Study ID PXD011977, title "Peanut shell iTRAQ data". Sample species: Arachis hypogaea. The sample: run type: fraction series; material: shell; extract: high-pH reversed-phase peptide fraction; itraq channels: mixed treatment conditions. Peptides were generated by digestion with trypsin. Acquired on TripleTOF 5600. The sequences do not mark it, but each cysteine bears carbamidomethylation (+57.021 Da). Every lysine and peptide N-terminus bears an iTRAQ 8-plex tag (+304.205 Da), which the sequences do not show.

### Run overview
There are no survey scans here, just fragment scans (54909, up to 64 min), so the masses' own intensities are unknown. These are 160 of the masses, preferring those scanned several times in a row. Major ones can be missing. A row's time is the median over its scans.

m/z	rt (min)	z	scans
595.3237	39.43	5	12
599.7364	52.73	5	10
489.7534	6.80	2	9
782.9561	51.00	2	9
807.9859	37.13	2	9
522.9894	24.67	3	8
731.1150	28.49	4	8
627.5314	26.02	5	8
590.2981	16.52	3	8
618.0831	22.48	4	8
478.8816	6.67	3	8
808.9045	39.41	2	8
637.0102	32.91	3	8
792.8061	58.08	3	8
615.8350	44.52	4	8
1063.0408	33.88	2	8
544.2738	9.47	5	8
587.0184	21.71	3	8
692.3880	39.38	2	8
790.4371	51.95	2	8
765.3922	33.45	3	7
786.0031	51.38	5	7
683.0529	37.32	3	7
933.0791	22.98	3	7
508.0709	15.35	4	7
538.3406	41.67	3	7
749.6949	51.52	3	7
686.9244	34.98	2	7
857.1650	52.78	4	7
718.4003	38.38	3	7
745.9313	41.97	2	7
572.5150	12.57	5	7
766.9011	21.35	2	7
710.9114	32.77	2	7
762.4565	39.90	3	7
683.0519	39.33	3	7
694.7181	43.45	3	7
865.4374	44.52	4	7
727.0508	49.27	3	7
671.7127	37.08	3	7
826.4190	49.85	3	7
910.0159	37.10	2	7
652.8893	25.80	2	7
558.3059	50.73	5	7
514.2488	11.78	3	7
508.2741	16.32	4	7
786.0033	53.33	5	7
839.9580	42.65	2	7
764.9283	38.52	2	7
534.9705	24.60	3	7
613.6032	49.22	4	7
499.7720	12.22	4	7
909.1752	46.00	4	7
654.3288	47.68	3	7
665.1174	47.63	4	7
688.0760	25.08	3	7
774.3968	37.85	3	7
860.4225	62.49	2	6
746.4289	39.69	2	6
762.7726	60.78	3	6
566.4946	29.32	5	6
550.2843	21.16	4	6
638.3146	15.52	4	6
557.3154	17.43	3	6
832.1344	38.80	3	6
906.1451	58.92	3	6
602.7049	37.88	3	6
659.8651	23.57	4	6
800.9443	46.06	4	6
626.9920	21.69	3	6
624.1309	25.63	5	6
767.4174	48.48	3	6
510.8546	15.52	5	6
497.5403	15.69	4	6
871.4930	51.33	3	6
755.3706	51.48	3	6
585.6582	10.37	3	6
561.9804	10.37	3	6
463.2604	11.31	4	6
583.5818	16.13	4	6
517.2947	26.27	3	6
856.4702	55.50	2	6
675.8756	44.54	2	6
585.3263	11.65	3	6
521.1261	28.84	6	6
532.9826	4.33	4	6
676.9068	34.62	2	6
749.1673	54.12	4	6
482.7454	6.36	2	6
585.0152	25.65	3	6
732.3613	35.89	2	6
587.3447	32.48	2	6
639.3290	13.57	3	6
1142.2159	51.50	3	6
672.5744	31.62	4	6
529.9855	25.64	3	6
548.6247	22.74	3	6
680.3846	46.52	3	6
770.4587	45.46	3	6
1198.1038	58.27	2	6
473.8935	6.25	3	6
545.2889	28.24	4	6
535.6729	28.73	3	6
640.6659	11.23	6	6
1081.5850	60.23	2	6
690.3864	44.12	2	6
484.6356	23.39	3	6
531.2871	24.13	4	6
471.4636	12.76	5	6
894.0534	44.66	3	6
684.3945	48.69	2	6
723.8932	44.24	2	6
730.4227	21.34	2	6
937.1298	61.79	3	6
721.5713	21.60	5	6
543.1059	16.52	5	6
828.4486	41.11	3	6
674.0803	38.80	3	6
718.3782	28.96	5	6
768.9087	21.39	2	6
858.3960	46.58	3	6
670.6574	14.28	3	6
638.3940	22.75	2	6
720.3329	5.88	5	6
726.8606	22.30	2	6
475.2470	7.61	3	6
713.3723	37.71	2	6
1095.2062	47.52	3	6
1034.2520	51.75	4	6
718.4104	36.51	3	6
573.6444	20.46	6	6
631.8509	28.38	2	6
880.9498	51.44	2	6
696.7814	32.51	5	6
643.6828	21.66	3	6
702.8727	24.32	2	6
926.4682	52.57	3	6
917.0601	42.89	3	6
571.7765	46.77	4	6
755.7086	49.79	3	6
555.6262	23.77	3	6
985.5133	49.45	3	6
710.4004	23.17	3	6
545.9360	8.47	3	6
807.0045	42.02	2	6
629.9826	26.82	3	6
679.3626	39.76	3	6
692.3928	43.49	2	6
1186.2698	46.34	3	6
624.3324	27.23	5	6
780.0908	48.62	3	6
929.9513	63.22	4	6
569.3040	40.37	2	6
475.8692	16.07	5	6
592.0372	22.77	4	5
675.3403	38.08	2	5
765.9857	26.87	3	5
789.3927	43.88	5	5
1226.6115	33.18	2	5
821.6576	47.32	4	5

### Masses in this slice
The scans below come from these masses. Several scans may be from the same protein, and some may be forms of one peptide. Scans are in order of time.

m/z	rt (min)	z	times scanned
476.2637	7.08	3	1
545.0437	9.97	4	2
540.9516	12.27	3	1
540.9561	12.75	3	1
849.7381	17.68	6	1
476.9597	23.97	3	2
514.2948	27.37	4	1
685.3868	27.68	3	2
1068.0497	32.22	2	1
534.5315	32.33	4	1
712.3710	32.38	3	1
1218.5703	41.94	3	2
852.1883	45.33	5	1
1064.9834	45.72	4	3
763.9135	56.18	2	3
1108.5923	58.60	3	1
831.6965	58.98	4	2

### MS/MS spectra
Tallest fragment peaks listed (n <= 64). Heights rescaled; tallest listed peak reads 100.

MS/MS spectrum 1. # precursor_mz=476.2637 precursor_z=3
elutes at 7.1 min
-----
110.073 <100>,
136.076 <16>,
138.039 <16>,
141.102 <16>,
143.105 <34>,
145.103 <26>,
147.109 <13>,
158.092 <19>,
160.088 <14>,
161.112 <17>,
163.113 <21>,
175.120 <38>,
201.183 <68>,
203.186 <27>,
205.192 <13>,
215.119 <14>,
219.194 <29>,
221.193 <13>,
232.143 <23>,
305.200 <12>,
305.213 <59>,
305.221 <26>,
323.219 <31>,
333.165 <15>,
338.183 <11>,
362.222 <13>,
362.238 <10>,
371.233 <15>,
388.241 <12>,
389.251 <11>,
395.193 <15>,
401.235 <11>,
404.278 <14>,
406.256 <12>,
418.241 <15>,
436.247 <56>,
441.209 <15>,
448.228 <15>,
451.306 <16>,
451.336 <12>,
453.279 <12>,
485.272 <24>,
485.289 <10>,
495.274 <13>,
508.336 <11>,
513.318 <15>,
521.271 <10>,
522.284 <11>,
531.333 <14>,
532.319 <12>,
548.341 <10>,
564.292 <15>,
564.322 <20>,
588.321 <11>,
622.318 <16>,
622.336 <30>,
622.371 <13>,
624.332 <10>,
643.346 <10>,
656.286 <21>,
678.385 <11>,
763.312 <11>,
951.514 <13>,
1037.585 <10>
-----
Candidate peptides:
1. MQLQHNVPR, likely
Source protein: RRM domain-containing protein (Ahy_B06g083775, A0A444YQM0), if the peptide is right
Interpreted peaks: {"immonium H": 110.073, "intact tag": 305.213, "b1": 436.247, "y1": 175.120, "y5": 622.336, "b2": 564.322, "y1-NH3": 158.092, "internal HNVP": 448.228, "y3": 371.233, "y4": 485.289}

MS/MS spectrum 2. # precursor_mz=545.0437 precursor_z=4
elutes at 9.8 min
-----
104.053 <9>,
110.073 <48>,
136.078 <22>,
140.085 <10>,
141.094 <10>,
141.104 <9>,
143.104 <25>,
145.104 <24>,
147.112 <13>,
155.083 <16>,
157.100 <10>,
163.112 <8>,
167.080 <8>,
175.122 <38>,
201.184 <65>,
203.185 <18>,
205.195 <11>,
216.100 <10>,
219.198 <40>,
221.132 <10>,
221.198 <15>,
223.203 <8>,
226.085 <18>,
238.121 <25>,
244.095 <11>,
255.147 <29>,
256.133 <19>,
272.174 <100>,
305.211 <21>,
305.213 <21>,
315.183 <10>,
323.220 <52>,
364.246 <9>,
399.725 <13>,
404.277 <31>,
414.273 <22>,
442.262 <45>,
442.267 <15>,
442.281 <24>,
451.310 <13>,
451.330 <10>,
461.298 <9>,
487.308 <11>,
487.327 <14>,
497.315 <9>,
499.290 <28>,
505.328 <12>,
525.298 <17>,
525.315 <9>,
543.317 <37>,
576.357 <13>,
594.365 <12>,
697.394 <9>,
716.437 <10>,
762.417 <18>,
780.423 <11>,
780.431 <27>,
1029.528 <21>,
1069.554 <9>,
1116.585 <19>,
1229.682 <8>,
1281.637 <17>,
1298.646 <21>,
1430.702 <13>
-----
Candidate peptides:
1. VTAENEIGVEDHQK, very likely
Source protein: HTH La-type RNA-binding domain-containing protein (Ahy_A07g031547, A0A445C499)
Interpreted peaks: {"immonium H": 110.073, "b1": 404.277, "intact tag": 305.211, "y7": 1116.585, "b2-H2O": 487.327, "b3": 576.357, "y1": 451.310, "b2": 505.328, "y3": 716.437, "y8": 1229.682}

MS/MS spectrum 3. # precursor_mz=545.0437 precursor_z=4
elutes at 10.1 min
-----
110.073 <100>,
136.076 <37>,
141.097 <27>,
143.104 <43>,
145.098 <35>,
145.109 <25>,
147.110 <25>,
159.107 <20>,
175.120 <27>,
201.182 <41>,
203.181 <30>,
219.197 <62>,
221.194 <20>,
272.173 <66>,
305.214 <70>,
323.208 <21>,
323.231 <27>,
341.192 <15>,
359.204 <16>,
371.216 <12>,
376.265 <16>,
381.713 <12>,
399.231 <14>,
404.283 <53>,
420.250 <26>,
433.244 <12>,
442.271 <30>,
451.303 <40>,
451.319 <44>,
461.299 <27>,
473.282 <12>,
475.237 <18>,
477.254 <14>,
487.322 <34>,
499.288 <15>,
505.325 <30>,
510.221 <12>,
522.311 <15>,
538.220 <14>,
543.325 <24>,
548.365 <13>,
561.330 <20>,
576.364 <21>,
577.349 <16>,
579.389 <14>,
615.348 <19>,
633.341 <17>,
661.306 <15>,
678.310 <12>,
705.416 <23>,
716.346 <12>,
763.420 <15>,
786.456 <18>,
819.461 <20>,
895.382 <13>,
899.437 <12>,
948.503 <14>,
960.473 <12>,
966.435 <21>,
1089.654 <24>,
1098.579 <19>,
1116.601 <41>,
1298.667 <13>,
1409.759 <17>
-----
Same precursor as scan 2 and at about the same time. The peaks in common include that scan's b1, b2, b3, y1 and y7.
Candidate peptides:
1. VTAENEIGVEDHQK, near certain
Source protein: HTH La-type RNA-binding domain-containing protein (Ahy_A07g031547, A0A445C499)
Interpreted peaks: {"immonium H": 110.073, "intact tag": 305.214, "b1": 404.283, "y1": 451.319, "y7": 1116.601, "b2-H2O": 487.322, "b2": 505.325, "b4": 705.416, "b3": 576.364, "b5": 819.461, "y8²⁺": 615.348, "y7-H2O": 1098.579, "b6": 948.503, "a3": 548.365}

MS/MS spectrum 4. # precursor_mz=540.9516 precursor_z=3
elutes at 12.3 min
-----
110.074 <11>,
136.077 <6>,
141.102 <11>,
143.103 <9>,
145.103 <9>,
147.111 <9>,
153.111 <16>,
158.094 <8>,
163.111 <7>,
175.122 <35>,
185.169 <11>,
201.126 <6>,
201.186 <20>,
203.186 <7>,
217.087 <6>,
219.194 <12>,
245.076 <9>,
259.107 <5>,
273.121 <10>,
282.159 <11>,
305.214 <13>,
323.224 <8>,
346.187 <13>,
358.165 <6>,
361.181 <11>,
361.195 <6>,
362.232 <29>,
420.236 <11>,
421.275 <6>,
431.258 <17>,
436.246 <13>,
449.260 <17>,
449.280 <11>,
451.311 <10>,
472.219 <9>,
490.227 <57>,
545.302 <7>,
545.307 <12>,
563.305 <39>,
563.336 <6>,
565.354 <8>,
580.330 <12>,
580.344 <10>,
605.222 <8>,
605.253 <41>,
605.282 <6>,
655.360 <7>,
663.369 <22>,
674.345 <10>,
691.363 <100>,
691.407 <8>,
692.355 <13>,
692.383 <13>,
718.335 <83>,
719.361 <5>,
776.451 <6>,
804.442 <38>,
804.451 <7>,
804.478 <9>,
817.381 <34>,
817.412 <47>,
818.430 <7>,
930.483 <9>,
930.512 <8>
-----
Candidate peptides:
1. GSNQLVLDEADR, near certain
Source protein: T-complex protein 1 subunit delta (Ahy_B03g062418, A0A444ZUB2)
Interpreted peaks: {"b4": 691.363, "y6": 718.335, "y4": 490.227, "y7": 817.412, "y5": 605.253, "b3": 563.305, "y1": 175.122, "b1": 362.232, "a4": 663.369, "b2": 449.260, "b2-H2O": 431.258, "intact tag": 305.214, "y3": 361.181, "b4-NH3": 674.345, "y2-NH3": 273.121, "y4-H2O": 472.219, "internal DE": 245.076, "y8": 930.483, "y1-NH3": 158.094, "b5": 804.451, "b3-H2O": 545.302, "a2": 421.275, "a5": 776.451}

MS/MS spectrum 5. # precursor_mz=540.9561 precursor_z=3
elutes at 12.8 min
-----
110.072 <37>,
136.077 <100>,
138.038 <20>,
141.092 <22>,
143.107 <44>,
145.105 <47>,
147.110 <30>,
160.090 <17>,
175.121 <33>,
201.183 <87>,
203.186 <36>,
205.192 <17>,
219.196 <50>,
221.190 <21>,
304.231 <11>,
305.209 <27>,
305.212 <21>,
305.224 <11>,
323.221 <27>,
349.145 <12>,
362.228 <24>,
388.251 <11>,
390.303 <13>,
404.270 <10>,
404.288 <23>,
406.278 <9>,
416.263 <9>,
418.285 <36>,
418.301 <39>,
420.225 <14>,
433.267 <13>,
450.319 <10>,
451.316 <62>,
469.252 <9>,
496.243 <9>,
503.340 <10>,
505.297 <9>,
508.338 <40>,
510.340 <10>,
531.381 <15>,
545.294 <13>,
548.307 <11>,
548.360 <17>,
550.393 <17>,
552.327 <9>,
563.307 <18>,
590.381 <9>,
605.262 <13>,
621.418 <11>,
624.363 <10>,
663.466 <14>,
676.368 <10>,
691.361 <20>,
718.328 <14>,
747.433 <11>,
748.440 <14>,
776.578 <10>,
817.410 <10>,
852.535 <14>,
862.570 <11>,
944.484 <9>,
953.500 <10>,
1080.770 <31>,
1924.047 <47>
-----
The same precursor as scan 4 and at about the same time. Recurring here: that scan's b1, b3, b4, y1, y5, y6 and y7.
Candidate peptides:
1. GSNQLVLDEADR, very likely
Source protein: T-complex protein 1 subunit delta (Ahy_B03g062418, A0A444ZUB2)
Interpreted peaks: {"y1": 175.121, "b1": 362.228, "intact tag": 305.212, "b4": 691.361, "b3": 563.307, "y6": 718.328, "b3-H2O": 545.294, "y5": 605.262, "y7": 817.410}

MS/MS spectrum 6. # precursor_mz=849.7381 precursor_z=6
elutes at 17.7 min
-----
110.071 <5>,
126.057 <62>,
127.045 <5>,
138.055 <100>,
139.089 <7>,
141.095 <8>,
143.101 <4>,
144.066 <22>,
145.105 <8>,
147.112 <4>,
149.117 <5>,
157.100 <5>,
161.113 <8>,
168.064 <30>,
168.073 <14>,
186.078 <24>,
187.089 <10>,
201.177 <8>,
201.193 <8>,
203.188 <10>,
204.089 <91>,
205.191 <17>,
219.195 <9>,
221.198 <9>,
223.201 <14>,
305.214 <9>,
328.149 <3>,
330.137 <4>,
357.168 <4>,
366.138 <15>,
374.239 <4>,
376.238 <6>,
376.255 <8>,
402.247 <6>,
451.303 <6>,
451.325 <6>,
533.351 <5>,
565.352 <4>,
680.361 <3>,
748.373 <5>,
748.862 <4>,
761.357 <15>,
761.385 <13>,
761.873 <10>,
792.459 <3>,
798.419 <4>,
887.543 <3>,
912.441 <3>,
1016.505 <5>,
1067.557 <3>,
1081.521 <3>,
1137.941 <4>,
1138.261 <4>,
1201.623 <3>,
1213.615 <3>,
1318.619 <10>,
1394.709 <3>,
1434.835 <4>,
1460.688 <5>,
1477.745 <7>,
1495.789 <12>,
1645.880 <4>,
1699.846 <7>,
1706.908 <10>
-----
Candidate peptides: none found

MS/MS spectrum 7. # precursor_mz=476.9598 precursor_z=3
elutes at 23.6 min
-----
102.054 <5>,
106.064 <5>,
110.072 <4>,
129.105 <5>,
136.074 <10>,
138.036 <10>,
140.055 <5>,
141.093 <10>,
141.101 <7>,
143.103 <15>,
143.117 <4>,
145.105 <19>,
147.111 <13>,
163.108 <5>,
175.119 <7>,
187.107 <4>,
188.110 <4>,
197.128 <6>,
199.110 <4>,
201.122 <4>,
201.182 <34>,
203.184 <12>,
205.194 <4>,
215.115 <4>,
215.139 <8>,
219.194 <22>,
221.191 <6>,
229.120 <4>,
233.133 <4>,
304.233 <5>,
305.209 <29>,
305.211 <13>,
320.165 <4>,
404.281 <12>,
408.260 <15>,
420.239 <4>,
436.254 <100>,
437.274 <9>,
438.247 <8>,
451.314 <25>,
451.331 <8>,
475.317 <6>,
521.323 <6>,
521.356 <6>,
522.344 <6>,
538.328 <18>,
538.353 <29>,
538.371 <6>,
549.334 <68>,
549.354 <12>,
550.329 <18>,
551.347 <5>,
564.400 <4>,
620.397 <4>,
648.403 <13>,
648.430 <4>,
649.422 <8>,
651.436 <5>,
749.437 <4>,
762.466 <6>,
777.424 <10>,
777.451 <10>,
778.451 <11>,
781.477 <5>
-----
Candidate peptides:
1. MLVELSK selected as M+1, near certain
Source protein: T-complex protein 1 subunit delta (Ahy_B03g062418, A0A444ZUB2)
Interpreted peaks: {"b1": 436.254, "b2": 549.334, "y2": 538.353, "y1": 451.314, "a1": 408.260, "intact tag": 305.211, "b3": 648.403, "b4+i": 778.451, "b4": 777.451, "y2-NH3": 521.323, "y4-H2O": 762.466, "y3": 651.436, "immonium E": 102.054}

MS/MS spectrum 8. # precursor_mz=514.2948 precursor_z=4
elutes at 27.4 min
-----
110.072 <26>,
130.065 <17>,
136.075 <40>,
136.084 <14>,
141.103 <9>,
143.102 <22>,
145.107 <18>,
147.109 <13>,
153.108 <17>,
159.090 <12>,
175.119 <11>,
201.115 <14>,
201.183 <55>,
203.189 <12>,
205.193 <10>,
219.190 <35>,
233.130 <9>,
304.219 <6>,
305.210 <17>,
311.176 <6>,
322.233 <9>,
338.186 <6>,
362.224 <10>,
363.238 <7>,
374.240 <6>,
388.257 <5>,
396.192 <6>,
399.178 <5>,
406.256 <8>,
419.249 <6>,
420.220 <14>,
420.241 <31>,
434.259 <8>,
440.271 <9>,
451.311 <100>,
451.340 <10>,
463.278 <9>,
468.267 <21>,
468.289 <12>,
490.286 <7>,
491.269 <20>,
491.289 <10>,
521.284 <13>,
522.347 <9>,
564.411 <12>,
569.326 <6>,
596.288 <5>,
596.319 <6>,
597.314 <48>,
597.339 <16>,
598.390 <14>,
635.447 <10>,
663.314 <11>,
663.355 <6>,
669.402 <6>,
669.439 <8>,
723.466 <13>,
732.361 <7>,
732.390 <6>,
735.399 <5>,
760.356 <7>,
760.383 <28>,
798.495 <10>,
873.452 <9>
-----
Candidate peptides:
1. DAVTDLSLHYLAK, near certain
Source protein: T-complex protein 1 subunit delta (Ahy_B03g062418, A0A444ZUB2)
Interpreted peaks: {"y1": 451.311, "immonium Y": 136.075, "b1": 420.241, "immonium H": 110.072, "b2": 491.269, "intact tag": 305.210, "y5²⁺": 468.289, "y3": 635.447, "y4": 798.495, "a2": 463.278, "y2": 522.347}

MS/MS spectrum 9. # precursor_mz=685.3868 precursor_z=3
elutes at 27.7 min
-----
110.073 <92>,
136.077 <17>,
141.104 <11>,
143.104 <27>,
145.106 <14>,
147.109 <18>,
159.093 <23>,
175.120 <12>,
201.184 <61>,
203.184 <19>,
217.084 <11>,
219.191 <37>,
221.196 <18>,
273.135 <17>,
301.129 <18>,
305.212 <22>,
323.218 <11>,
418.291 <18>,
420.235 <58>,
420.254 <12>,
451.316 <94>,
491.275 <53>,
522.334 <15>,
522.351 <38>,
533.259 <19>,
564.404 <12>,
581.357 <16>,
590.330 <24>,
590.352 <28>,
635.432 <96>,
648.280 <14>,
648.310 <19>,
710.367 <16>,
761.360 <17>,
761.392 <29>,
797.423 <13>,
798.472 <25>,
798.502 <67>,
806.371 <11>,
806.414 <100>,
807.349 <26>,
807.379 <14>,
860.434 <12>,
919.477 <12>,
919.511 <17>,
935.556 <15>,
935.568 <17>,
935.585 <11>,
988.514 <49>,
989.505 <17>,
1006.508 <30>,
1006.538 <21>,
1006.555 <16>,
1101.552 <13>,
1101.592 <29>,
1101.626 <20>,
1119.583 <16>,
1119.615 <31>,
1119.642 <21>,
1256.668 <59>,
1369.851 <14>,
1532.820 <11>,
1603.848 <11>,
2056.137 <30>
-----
The same neutral mass as scan 8, at another charge and at about the same time. The peaks in common include that scan's b1, b2, y1, y2, y3 and y4.
Candidate peptides:
1. DAVTDLSLHYLAK, near certain
Source protein: T-complex protein 1 subunit delta (Ahy_B03g062418, A0A444ZUB2)
Interpreted peaks: {"b5": 806.414, "y3": 635.432, "y1": 451.316, "immonium H": 110.073, "y4": 798.502, "b9": 1256.668, "b1": 420.235, "b2": 491.275, "b7-H2O": 988.514, "y2": 522.351, "b8": 1119.615, "b3": 590.352, "intact tag": 305.212, "b7": 1006.538, "b8-H2O": 1101.626, "internal HY": 301.129, "immonium Y": 136.077, "internal HY-CO": 273.135, "b6": 919.511, "b10²⁺": 710.367, "y5": 935.556, "b12": 1603.848, "b11": 1532.820}

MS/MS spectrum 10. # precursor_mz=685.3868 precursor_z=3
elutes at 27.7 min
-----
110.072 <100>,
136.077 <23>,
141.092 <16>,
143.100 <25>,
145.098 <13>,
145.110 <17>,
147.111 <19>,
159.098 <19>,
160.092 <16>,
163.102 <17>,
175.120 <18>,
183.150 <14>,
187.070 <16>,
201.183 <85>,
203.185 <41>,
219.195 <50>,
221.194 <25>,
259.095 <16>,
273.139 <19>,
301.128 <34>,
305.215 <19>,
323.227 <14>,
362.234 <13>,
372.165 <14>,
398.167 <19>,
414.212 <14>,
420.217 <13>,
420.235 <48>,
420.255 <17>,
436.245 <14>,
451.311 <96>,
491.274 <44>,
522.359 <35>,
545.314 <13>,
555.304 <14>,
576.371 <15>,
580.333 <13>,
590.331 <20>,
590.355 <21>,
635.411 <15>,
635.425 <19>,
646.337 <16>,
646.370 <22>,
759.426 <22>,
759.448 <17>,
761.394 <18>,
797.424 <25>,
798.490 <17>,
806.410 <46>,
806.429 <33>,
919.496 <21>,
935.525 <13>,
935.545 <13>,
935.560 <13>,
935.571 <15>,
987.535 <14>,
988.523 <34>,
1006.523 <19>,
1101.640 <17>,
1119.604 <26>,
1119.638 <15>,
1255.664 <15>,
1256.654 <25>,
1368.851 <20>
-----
The same precursor as scan 9 and at about the same time. The peaks in common include scan 9's b7, b8, b9, y1, y2, y3, y4 and y5.
Candidate peptides:
1. DAVTDLSLHYLAK, near certain
Source protein: T-complex protein 1 subunit delta (Ahy_B03g062418, A0A444ZUB2)
Interpreted peaks: {"immonium H": 110.072, "y1": 451.311, "b1": 420.235, "b2": 491.274, "y2": 522.359, "b7-H2O": 988.523, "b5": 806.429, "b8": 1119.604, "b9": 1256.654, "immonium Y": 136.077, "b6": 919.496, "b3": 590.355, "b7": 1006.523, "y3": 635.425, "y4": 798.490, "internal LHY": 414.212, "y5": 935.560}

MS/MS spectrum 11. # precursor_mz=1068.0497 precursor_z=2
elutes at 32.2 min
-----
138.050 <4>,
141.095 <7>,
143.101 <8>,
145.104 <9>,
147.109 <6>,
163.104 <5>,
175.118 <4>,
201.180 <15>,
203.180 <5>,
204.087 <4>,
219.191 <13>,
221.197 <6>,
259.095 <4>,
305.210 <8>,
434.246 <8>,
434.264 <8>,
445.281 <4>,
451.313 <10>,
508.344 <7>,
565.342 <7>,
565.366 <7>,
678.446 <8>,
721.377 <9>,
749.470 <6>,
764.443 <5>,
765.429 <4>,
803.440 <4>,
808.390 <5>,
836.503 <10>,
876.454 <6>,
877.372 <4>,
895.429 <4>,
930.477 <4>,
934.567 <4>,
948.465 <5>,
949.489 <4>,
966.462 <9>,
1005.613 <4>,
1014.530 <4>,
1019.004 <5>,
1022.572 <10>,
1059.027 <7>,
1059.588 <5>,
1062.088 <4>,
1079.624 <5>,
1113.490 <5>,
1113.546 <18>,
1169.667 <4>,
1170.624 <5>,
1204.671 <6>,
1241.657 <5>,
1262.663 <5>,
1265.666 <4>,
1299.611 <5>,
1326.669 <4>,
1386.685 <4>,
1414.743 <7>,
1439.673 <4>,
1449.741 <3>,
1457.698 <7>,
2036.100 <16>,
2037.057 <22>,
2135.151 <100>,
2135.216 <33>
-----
Candidate peptides:
1. EGTESSAFWSALGGK, near certain
Source protein: HP domain-containing protein (Ahy_A03g015563, A0A445E0T2)
Interpreted peaks: {"b8": 1113.546, "y1": 451.313, "y6": 836.503, "b4": 721.377, "b7": 966.462, "intact tag": 305.210, "b1": 434.264, "y4": 678.446, "y2": 508.344, "y3": 565.366, "y11": 1414.743, "b11": 1457.698, "y5": 749.470, "b5": 808.390, "b9": 1299.611, "b7-H2O": 948.465, "b6": 895.429, "y8": 1169.667, "b11-H2O": 1439.673}

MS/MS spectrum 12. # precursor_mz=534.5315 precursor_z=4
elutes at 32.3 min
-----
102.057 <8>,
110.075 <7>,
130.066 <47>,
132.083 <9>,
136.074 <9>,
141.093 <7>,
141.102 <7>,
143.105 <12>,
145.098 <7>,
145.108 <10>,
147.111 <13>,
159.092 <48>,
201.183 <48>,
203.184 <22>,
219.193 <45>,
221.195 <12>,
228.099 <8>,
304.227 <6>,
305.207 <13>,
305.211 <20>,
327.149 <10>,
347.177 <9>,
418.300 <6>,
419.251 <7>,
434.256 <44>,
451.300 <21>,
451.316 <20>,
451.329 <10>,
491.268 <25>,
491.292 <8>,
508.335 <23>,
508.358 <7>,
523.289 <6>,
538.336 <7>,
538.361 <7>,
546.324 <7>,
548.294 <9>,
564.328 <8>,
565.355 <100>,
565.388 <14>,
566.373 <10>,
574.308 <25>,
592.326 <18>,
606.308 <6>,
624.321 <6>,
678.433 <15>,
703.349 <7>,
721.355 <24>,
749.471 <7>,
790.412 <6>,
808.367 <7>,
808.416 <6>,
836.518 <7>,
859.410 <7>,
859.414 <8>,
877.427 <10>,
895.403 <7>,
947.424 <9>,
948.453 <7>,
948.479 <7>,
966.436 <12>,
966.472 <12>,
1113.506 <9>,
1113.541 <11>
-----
Same neutral mass as scan 11, in a different charge state and at about the same time. The peaks in common include that scan's b7, b8, y1, y2, y3, y4, y5 and y6.
Candidate peptides:
1. EGTESSAFWSALGGK, near certain
Source protein: HP domain-containing protein (Ahy_A03g015563, A0A445E0T2)
Interpreted peaks: {"y3": 565.355, "immonium W": 159.092, "b1": 434.256, "b2": 491.268, "b3-H2O": 574.308, "b4": 721.355, "y2": 508.335, "intact tag": 305.211, "y1": 451.316, "b3": 592.326, "y4": 678.433, "b7": 966.472, "b8": 1113.541, "b6-H2O": 877.427, "a3": 564.328, "b7-H2O": 948.453, "b4-H2O": 703.349, "y6": 836.518, "y5": 749.471}

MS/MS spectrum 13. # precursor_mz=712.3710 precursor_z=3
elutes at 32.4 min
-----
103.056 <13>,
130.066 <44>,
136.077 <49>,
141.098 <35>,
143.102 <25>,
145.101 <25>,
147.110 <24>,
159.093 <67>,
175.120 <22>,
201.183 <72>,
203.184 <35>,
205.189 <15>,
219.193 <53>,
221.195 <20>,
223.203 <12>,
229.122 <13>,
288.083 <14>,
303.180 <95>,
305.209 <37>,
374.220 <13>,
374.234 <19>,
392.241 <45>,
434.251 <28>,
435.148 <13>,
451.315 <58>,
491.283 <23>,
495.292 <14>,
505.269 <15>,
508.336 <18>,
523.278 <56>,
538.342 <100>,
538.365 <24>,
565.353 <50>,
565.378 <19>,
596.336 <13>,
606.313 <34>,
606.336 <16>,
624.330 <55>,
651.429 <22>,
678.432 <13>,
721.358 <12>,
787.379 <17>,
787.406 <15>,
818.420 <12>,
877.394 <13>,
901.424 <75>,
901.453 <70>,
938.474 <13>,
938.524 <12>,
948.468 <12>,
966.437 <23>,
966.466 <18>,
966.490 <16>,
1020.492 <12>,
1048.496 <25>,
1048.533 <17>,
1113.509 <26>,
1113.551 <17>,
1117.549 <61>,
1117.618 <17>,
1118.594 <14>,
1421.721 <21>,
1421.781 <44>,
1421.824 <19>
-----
The same neutral mass as scan 12, in a different charge state and at about the same time. Shared peaks include that scan's b1, b4, b7, b8, y1, y2, y3 and y4.
Candidate peptides:
1. EGTESSAFWSALGGK, near certain
Source protein: HP domain-containing protein (Ahy_A03g015563, A0A445E0T2)
Interpreted peaks: {"immonium W": 159.093, "y1": 451.315, "y3": 565.353, "intact tag": 305.209, "b1": 434.251, "b2": 491.283, "b7": 966.466, "y2": 508.336, "b8": 1113.551, "y4": 678.432, "b7-H2O": 948.468, "b4": 721.358}

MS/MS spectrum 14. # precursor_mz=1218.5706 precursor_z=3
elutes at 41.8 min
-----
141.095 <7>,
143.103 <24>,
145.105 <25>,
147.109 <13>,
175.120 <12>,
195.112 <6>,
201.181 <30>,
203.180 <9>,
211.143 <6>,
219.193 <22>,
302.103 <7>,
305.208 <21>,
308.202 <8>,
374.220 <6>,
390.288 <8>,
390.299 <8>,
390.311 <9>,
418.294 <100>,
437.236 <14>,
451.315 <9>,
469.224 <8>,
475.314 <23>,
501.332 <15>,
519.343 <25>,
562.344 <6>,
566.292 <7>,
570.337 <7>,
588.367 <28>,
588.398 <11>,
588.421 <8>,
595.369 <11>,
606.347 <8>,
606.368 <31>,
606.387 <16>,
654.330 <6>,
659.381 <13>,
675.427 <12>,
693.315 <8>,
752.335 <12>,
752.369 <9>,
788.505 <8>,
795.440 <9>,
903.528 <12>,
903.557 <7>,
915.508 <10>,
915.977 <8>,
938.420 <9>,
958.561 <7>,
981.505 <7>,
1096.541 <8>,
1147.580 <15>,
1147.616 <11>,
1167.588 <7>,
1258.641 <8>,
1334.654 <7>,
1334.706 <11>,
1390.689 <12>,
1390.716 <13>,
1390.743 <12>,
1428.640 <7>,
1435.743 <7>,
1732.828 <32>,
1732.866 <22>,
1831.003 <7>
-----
Candidate peptides:
1. LGLSIDEDAGDVDADMPPLEEADADAEGSK, near certain
Source protein: Histidine kinase/HSP90-like ATPase domain-containing protein (Ahy_A01g004548, A0A445EWE1)
Interpreted peaks: {"b1": 418.294, "b2": 475.314, "y14": 1732.866, "intact tag": 305.208, "internal PPLE": 437.236, "b11": 1390.689, "b4": 675.427, "b3": 588.398, "y3": 595.369, "b8": 1147.616, "y1": 451.315, "y5": 795.440, "a1": 390.299, "b5": 788.505, "internal PLEE": 469.224, "y8": 1096.541, "y7": 981.505, "b6": 903.557, "y9": 1167.588}

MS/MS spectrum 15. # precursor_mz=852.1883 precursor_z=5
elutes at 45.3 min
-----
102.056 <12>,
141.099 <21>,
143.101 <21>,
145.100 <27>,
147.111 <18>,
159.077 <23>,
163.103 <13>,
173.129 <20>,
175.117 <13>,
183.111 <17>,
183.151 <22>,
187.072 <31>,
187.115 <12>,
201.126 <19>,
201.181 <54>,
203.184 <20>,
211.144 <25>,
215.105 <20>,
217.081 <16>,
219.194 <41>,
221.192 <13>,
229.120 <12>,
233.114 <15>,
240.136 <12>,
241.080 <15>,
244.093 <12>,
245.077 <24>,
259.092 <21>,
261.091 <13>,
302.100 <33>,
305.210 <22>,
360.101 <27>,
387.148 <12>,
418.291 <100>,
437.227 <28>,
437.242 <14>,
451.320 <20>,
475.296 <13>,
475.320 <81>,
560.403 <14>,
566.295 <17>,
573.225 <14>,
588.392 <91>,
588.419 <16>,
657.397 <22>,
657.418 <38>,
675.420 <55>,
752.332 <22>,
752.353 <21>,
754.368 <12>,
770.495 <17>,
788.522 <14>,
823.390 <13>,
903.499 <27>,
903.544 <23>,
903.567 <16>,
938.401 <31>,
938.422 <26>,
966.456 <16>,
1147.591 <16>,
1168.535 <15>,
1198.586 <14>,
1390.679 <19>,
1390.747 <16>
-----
Relative to scan 14, the neutral mass is about 603.22 Da heavier. Shared peaks include scan 14's b1, b2, b3, b4, b5, b6, b8 and b11. Shifted by that mass: that scan's y3 to 1198.586 (y8 here).
Candidate peptides:
1. LGLSIDEDAGDVDADMPPLEEADADAEGSKMEEVD, very likely
Source protein: Histidine kinase/HSP90-like ATPase domain-containing protein (Ahy_A01g004548, A0A445EWE1)
Interpreted peaks: {"b1": 418.291, "b3": 588.392, "b2": 475.320, "b4": 675.420, "b4-H2O": 657.418, "internal DED": 360.101, "b6": 903.544, "intact tag": 305.210, "y2-H2O": 215.105, "b11": 1390.679, "b5-H2O": 770.495, "b8": 1147.591, "y2": 233.114, "y19²⁺": 1168.535, "a3": 560.403, "b5": 788.522, "y8": 1198.586, "internal DAG": 244.093, "internal GDVD": 387.148}

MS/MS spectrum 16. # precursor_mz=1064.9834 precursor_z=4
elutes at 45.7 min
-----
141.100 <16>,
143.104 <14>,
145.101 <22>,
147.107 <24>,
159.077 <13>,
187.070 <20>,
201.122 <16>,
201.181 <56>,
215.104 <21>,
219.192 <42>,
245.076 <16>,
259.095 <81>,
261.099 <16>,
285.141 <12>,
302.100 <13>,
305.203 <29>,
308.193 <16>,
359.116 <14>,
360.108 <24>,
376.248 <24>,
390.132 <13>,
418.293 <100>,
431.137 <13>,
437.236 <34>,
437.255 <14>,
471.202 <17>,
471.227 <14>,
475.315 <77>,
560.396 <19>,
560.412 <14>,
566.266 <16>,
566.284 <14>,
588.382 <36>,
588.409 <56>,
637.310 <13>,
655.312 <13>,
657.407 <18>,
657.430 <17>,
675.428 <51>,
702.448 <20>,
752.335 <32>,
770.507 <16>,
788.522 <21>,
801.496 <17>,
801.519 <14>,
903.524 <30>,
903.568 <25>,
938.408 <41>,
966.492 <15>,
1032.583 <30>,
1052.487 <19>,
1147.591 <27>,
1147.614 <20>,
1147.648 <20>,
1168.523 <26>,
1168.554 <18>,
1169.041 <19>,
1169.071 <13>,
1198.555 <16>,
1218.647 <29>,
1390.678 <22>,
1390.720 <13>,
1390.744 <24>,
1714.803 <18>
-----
The same neutral mass as scan 15, at another charge and at about the same time. Shared peaks include scan 15's b1, b2, b4, b5, b8 and y19²⁺.
Candidate peptides:
1. LGLSIDEDAGDVDADMPPLEEADADAEGSKMEEVD, very likely
Source protein: Histidine kinase/HSP90-like ATPase domain-containing protein (Ahy_A01g004548, A0A445EWE1)
Interpreted peaks: {"b1": 418.293, "b2": 475.315, "b3": 588.409, "b4": 675.428, "internal PPLE": 437.236, "b7": 1032.583, "b9": 1218.647, "y2-H2O": 215.104, "b5": 788.522, "b8": 1147.614, "y19²⁺": 1168.554, "b4-H2O": 657.430, "b5-H2O": 770.507, "internal PPLEE": 566.284, "a3": 560.412, "internal DAGD": 359.116, "internal DAD": 302.100, "internal MEE": 390.132, "y9-H2O²⁺": 655.312, "internal DEDA": 431.137, "b11": 1390.720}

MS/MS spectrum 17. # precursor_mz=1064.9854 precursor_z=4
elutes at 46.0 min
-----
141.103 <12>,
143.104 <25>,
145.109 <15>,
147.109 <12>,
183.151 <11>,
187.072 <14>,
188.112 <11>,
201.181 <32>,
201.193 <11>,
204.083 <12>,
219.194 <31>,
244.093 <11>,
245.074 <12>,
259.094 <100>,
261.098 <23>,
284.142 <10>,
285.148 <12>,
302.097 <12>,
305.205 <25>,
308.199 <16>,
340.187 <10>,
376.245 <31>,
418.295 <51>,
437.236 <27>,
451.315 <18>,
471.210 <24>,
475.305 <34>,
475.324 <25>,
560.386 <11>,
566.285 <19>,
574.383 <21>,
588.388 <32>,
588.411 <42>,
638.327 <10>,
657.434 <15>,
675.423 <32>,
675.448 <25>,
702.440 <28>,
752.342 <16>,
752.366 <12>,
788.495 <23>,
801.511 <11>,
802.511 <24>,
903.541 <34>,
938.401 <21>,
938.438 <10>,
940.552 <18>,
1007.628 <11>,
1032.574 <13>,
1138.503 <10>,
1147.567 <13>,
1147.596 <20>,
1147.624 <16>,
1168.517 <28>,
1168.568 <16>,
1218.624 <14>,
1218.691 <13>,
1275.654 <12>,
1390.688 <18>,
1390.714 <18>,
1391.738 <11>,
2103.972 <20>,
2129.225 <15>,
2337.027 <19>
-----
The same neutral mass as scan 15, in a different charge state. The peaks in common include that scan's b1, b2, b4, b6 and b11.
Candidate peptides:
1. LGLSIDEDAGDVDADMPPLEEADADAEGSKMEEVD, very likely
Source protein: Histidine kinase/HSP90-like ATPase domain-containing protein (Ahy_A01g004548, A0A445EWE1)
Interpreted peaks: {"b1": 418.295, "b3": 588.411, "b6": 903.541, "b4": 675.423, "b2": 475.324, "b11": 1390.688, "b8": 1147.624, "b4-H2O": 657.434, "b7": 1032.574, "b10": 1275.654}

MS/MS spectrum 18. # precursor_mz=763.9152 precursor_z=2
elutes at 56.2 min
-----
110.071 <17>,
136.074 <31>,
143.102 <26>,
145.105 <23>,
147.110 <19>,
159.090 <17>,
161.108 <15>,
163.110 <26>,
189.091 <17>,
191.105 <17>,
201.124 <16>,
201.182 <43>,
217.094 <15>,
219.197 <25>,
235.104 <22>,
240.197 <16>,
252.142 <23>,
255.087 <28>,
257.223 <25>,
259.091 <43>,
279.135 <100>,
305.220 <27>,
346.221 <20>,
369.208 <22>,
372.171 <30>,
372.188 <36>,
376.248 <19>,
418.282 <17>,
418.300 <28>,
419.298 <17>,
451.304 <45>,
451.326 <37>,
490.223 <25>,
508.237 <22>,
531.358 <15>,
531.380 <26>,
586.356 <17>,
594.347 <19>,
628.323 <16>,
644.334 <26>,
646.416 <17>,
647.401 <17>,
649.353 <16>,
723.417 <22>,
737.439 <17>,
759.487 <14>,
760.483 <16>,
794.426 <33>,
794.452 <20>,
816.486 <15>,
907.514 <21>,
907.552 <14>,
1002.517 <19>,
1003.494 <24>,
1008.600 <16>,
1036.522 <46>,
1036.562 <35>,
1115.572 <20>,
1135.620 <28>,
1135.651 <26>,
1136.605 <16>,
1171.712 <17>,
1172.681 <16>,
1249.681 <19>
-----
Candidate peptides:
1. AFAEALEVIPY, near certain
Source protein: T-complex protein 1 subunit delta (Ahy_B03g062418, A0A444ZUB2)
Interpreted peaks: {"y2": 279.135, "b7": 1036.562, "b5": 794.426, "immonium Y": 136.074, "b8": 1135.620, "b6": 907.514, "b1": 376.248, "b3": 594.347}

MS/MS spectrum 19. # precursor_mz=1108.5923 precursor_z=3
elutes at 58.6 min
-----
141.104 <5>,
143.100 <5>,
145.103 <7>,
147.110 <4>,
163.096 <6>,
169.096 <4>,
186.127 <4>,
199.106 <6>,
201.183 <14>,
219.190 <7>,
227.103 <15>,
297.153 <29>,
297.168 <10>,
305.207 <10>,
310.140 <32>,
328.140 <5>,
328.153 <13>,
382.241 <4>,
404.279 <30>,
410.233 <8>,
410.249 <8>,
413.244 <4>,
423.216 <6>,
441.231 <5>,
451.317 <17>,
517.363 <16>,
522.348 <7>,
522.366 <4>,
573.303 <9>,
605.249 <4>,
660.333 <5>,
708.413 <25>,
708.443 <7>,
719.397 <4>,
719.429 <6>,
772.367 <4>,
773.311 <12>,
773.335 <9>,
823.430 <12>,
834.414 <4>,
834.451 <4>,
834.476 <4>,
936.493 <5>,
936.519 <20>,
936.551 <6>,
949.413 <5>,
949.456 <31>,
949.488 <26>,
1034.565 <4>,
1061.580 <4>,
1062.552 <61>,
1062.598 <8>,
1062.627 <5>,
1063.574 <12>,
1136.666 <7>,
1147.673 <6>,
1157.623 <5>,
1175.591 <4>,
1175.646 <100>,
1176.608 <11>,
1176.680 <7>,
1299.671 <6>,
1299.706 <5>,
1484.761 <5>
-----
Candidate peptides:
1. VISDDDLIPETIPAQLYSIIDGEAK, near certain
Source protein: HP domain-containing protein (Ahy_A03g015563, A0A445E0T2)
Interpreted peaks: {"b8": 1175.646, "b7": 1062.552, "b1": 404.279, "internal PAQ": 297.153, "b6": 949.488, "y4": 708.413, "y6": 936.519, "y1": 451.317, "b2": 517.363, "internal PE": 227.103, "y5": 823.430, "internal PAQLY": 573.303, "y8": 1136.666, "y2": 522.348, "internal PE-CO": 199.106, "b4": 719.429, "internal IPET": 441.231, "b8-H2O": 1157.623, "internal PAQLYS": 660.333, "b11-H2O": 1484.761, "y9": 1299.706, "b5": 834.451, "a7": 1034.565, "internal PA": 169.096}

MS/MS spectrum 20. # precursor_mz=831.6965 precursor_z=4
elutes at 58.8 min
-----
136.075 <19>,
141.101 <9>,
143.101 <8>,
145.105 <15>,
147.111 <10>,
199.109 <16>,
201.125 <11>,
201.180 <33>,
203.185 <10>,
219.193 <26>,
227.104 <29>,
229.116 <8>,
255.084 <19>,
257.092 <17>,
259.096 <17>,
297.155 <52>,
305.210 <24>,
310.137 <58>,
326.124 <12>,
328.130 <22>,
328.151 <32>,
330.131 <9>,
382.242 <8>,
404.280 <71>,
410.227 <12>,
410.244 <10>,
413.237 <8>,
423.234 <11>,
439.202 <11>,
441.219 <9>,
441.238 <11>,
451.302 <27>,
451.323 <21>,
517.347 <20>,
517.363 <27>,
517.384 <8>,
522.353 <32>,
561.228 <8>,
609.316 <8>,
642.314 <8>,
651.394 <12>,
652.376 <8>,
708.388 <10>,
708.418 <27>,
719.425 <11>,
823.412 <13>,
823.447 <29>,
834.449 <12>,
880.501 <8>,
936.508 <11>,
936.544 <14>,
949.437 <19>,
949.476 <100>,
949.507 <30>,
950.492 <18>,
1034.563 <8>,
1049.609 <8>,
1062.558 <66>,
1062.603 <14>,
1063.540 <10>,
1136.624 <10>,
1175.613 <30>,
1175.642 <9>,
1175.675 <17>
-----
The same neutral mass as scan 19, at another charge and at about the same time. Shared peaks include scan 19's b5, b6, b7, b8, y1, y2, y4 and y5.
Candidate peptides:
1. VISDDDLIPETIPAQLYSIIDGEAK, near certain
Source protein: HP domain-containing protein (Ahy_A03g015563, A0A445E0T2)
Interpreted peaks: {"b6": 949.476, "b1": 404.280, "b7": 1062.558, "internal PET-H2O": 310.137, "internal PAQ": 297.155, "y2": 522.353, "internal PET": 328.151, "y5": 823.447, "y4": 708.418, "b2": 517.363, "intact tag": 305.210, "y1": 451.323, "immonium Y": 136.075, "y3": 651.394, "b5": 834.449, "b4": 719.425, "b8": 1175.642, "a7": 1034.563, "y7": 1049.609}

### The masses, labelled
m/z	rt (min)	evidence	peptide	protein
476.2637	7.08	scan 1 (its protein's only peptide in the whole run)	MQLQHNVPR (uncertain)	RRM domain-containing protein (A0A444YQM0), if the peptide is right (rests on one peptide)
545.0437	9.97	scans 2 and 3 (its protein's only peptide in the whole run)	VTAENEIGVEDHQK	HTH La-type RNA-binding domain-containing protein (A0A445C499) (rests on one peptide)
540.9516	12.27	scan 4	GSNQLVLDEADR	T-complex protein 1 subunit delta (A0A444ZUB2)
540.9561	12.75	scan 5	GSNQLVLDEADR	T-complex protein 1 subunit delta (A0A444ZUB2)
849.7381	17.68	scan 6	unknown	-
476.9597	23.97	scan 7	MLVELSK selected as M+1	T-complex protein 1 subunit delta (A0A444ZUB2)
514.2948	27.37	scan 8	DAVTDLSLHYLAK	T-complex protein 1 subunit delta (A0A444ZUB2)
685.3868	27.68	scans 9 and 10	DAVTDLSLHYLAK	T-complex protein 1 subunit delta (A0A444ZUB2)
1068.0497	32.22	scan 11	EGTESSAFWSALGGK	HP domain-containing protein (A0A445E0T2)
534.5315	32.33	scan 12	EGTESSAFWSALGGK	HP domain-containing protein (A0A445E0T2)
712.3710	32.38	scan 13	EGTESSAFWSALGGK	HP domain-containing protein (A0A445E0T2)
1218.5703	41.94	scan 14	LGLSIDEDAGDVDADMPPLEEADADAEGSK	Histidine kinase/HSP90-like ATPase domain-containing protein (A0A445EWE1)
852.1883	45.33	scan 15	LGLSIDEDAGDVDADMPPLEEADADAEGSKMEEVD	Histidine kinase/HSP90-like ATPase domain-containing protein (A0A445EWE1)
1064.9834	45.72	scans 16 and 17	LGLSIDEDAGDVDADMPPLEEADADAEGSKMEEVD	Histidine kinase/HSP90-like ATPase domain-containing protein (A0A445EWE1)
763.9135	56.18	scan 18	AFAEALEVIPY	T-complex protein 1 subunit delta (A0A444ZUB2)
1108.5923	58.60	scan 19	VISDDDLIPETIPAQLYSIIDGEAK	HP domain-containing protein (A0A445E0T2)
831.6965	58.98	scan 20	VISDDDLIPETIPAQLYSIIDGEAK	HP domain-containing protein (A0A445E0T2)

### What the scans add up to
- Scans 4, 5, 7, 8, 9, 10 and 18: 4 peptides of T-complex protein 1 subunit delta (Ahy_B03g062418, A0A444ZUB2). These scans cover residues 84-90, 303-315, 387-398 and 448-458 of its 534 residues.
- Scans 11, 12, 13, 19 and 20: 2 peptides of HP domain-containing protein (Ahy_A03g015563, A0A445E0T2). These scans cover residues 241-265 and 594-608 of its 970 residues.
- Scans 14, 15, 16 and 17: 2 peptides of Histidine kinase/HSP90-like ATPase domain-containing protein (Ahy_A01g004548, A0A445EWE1). These scans cover residues 282-316 of its 316 residues.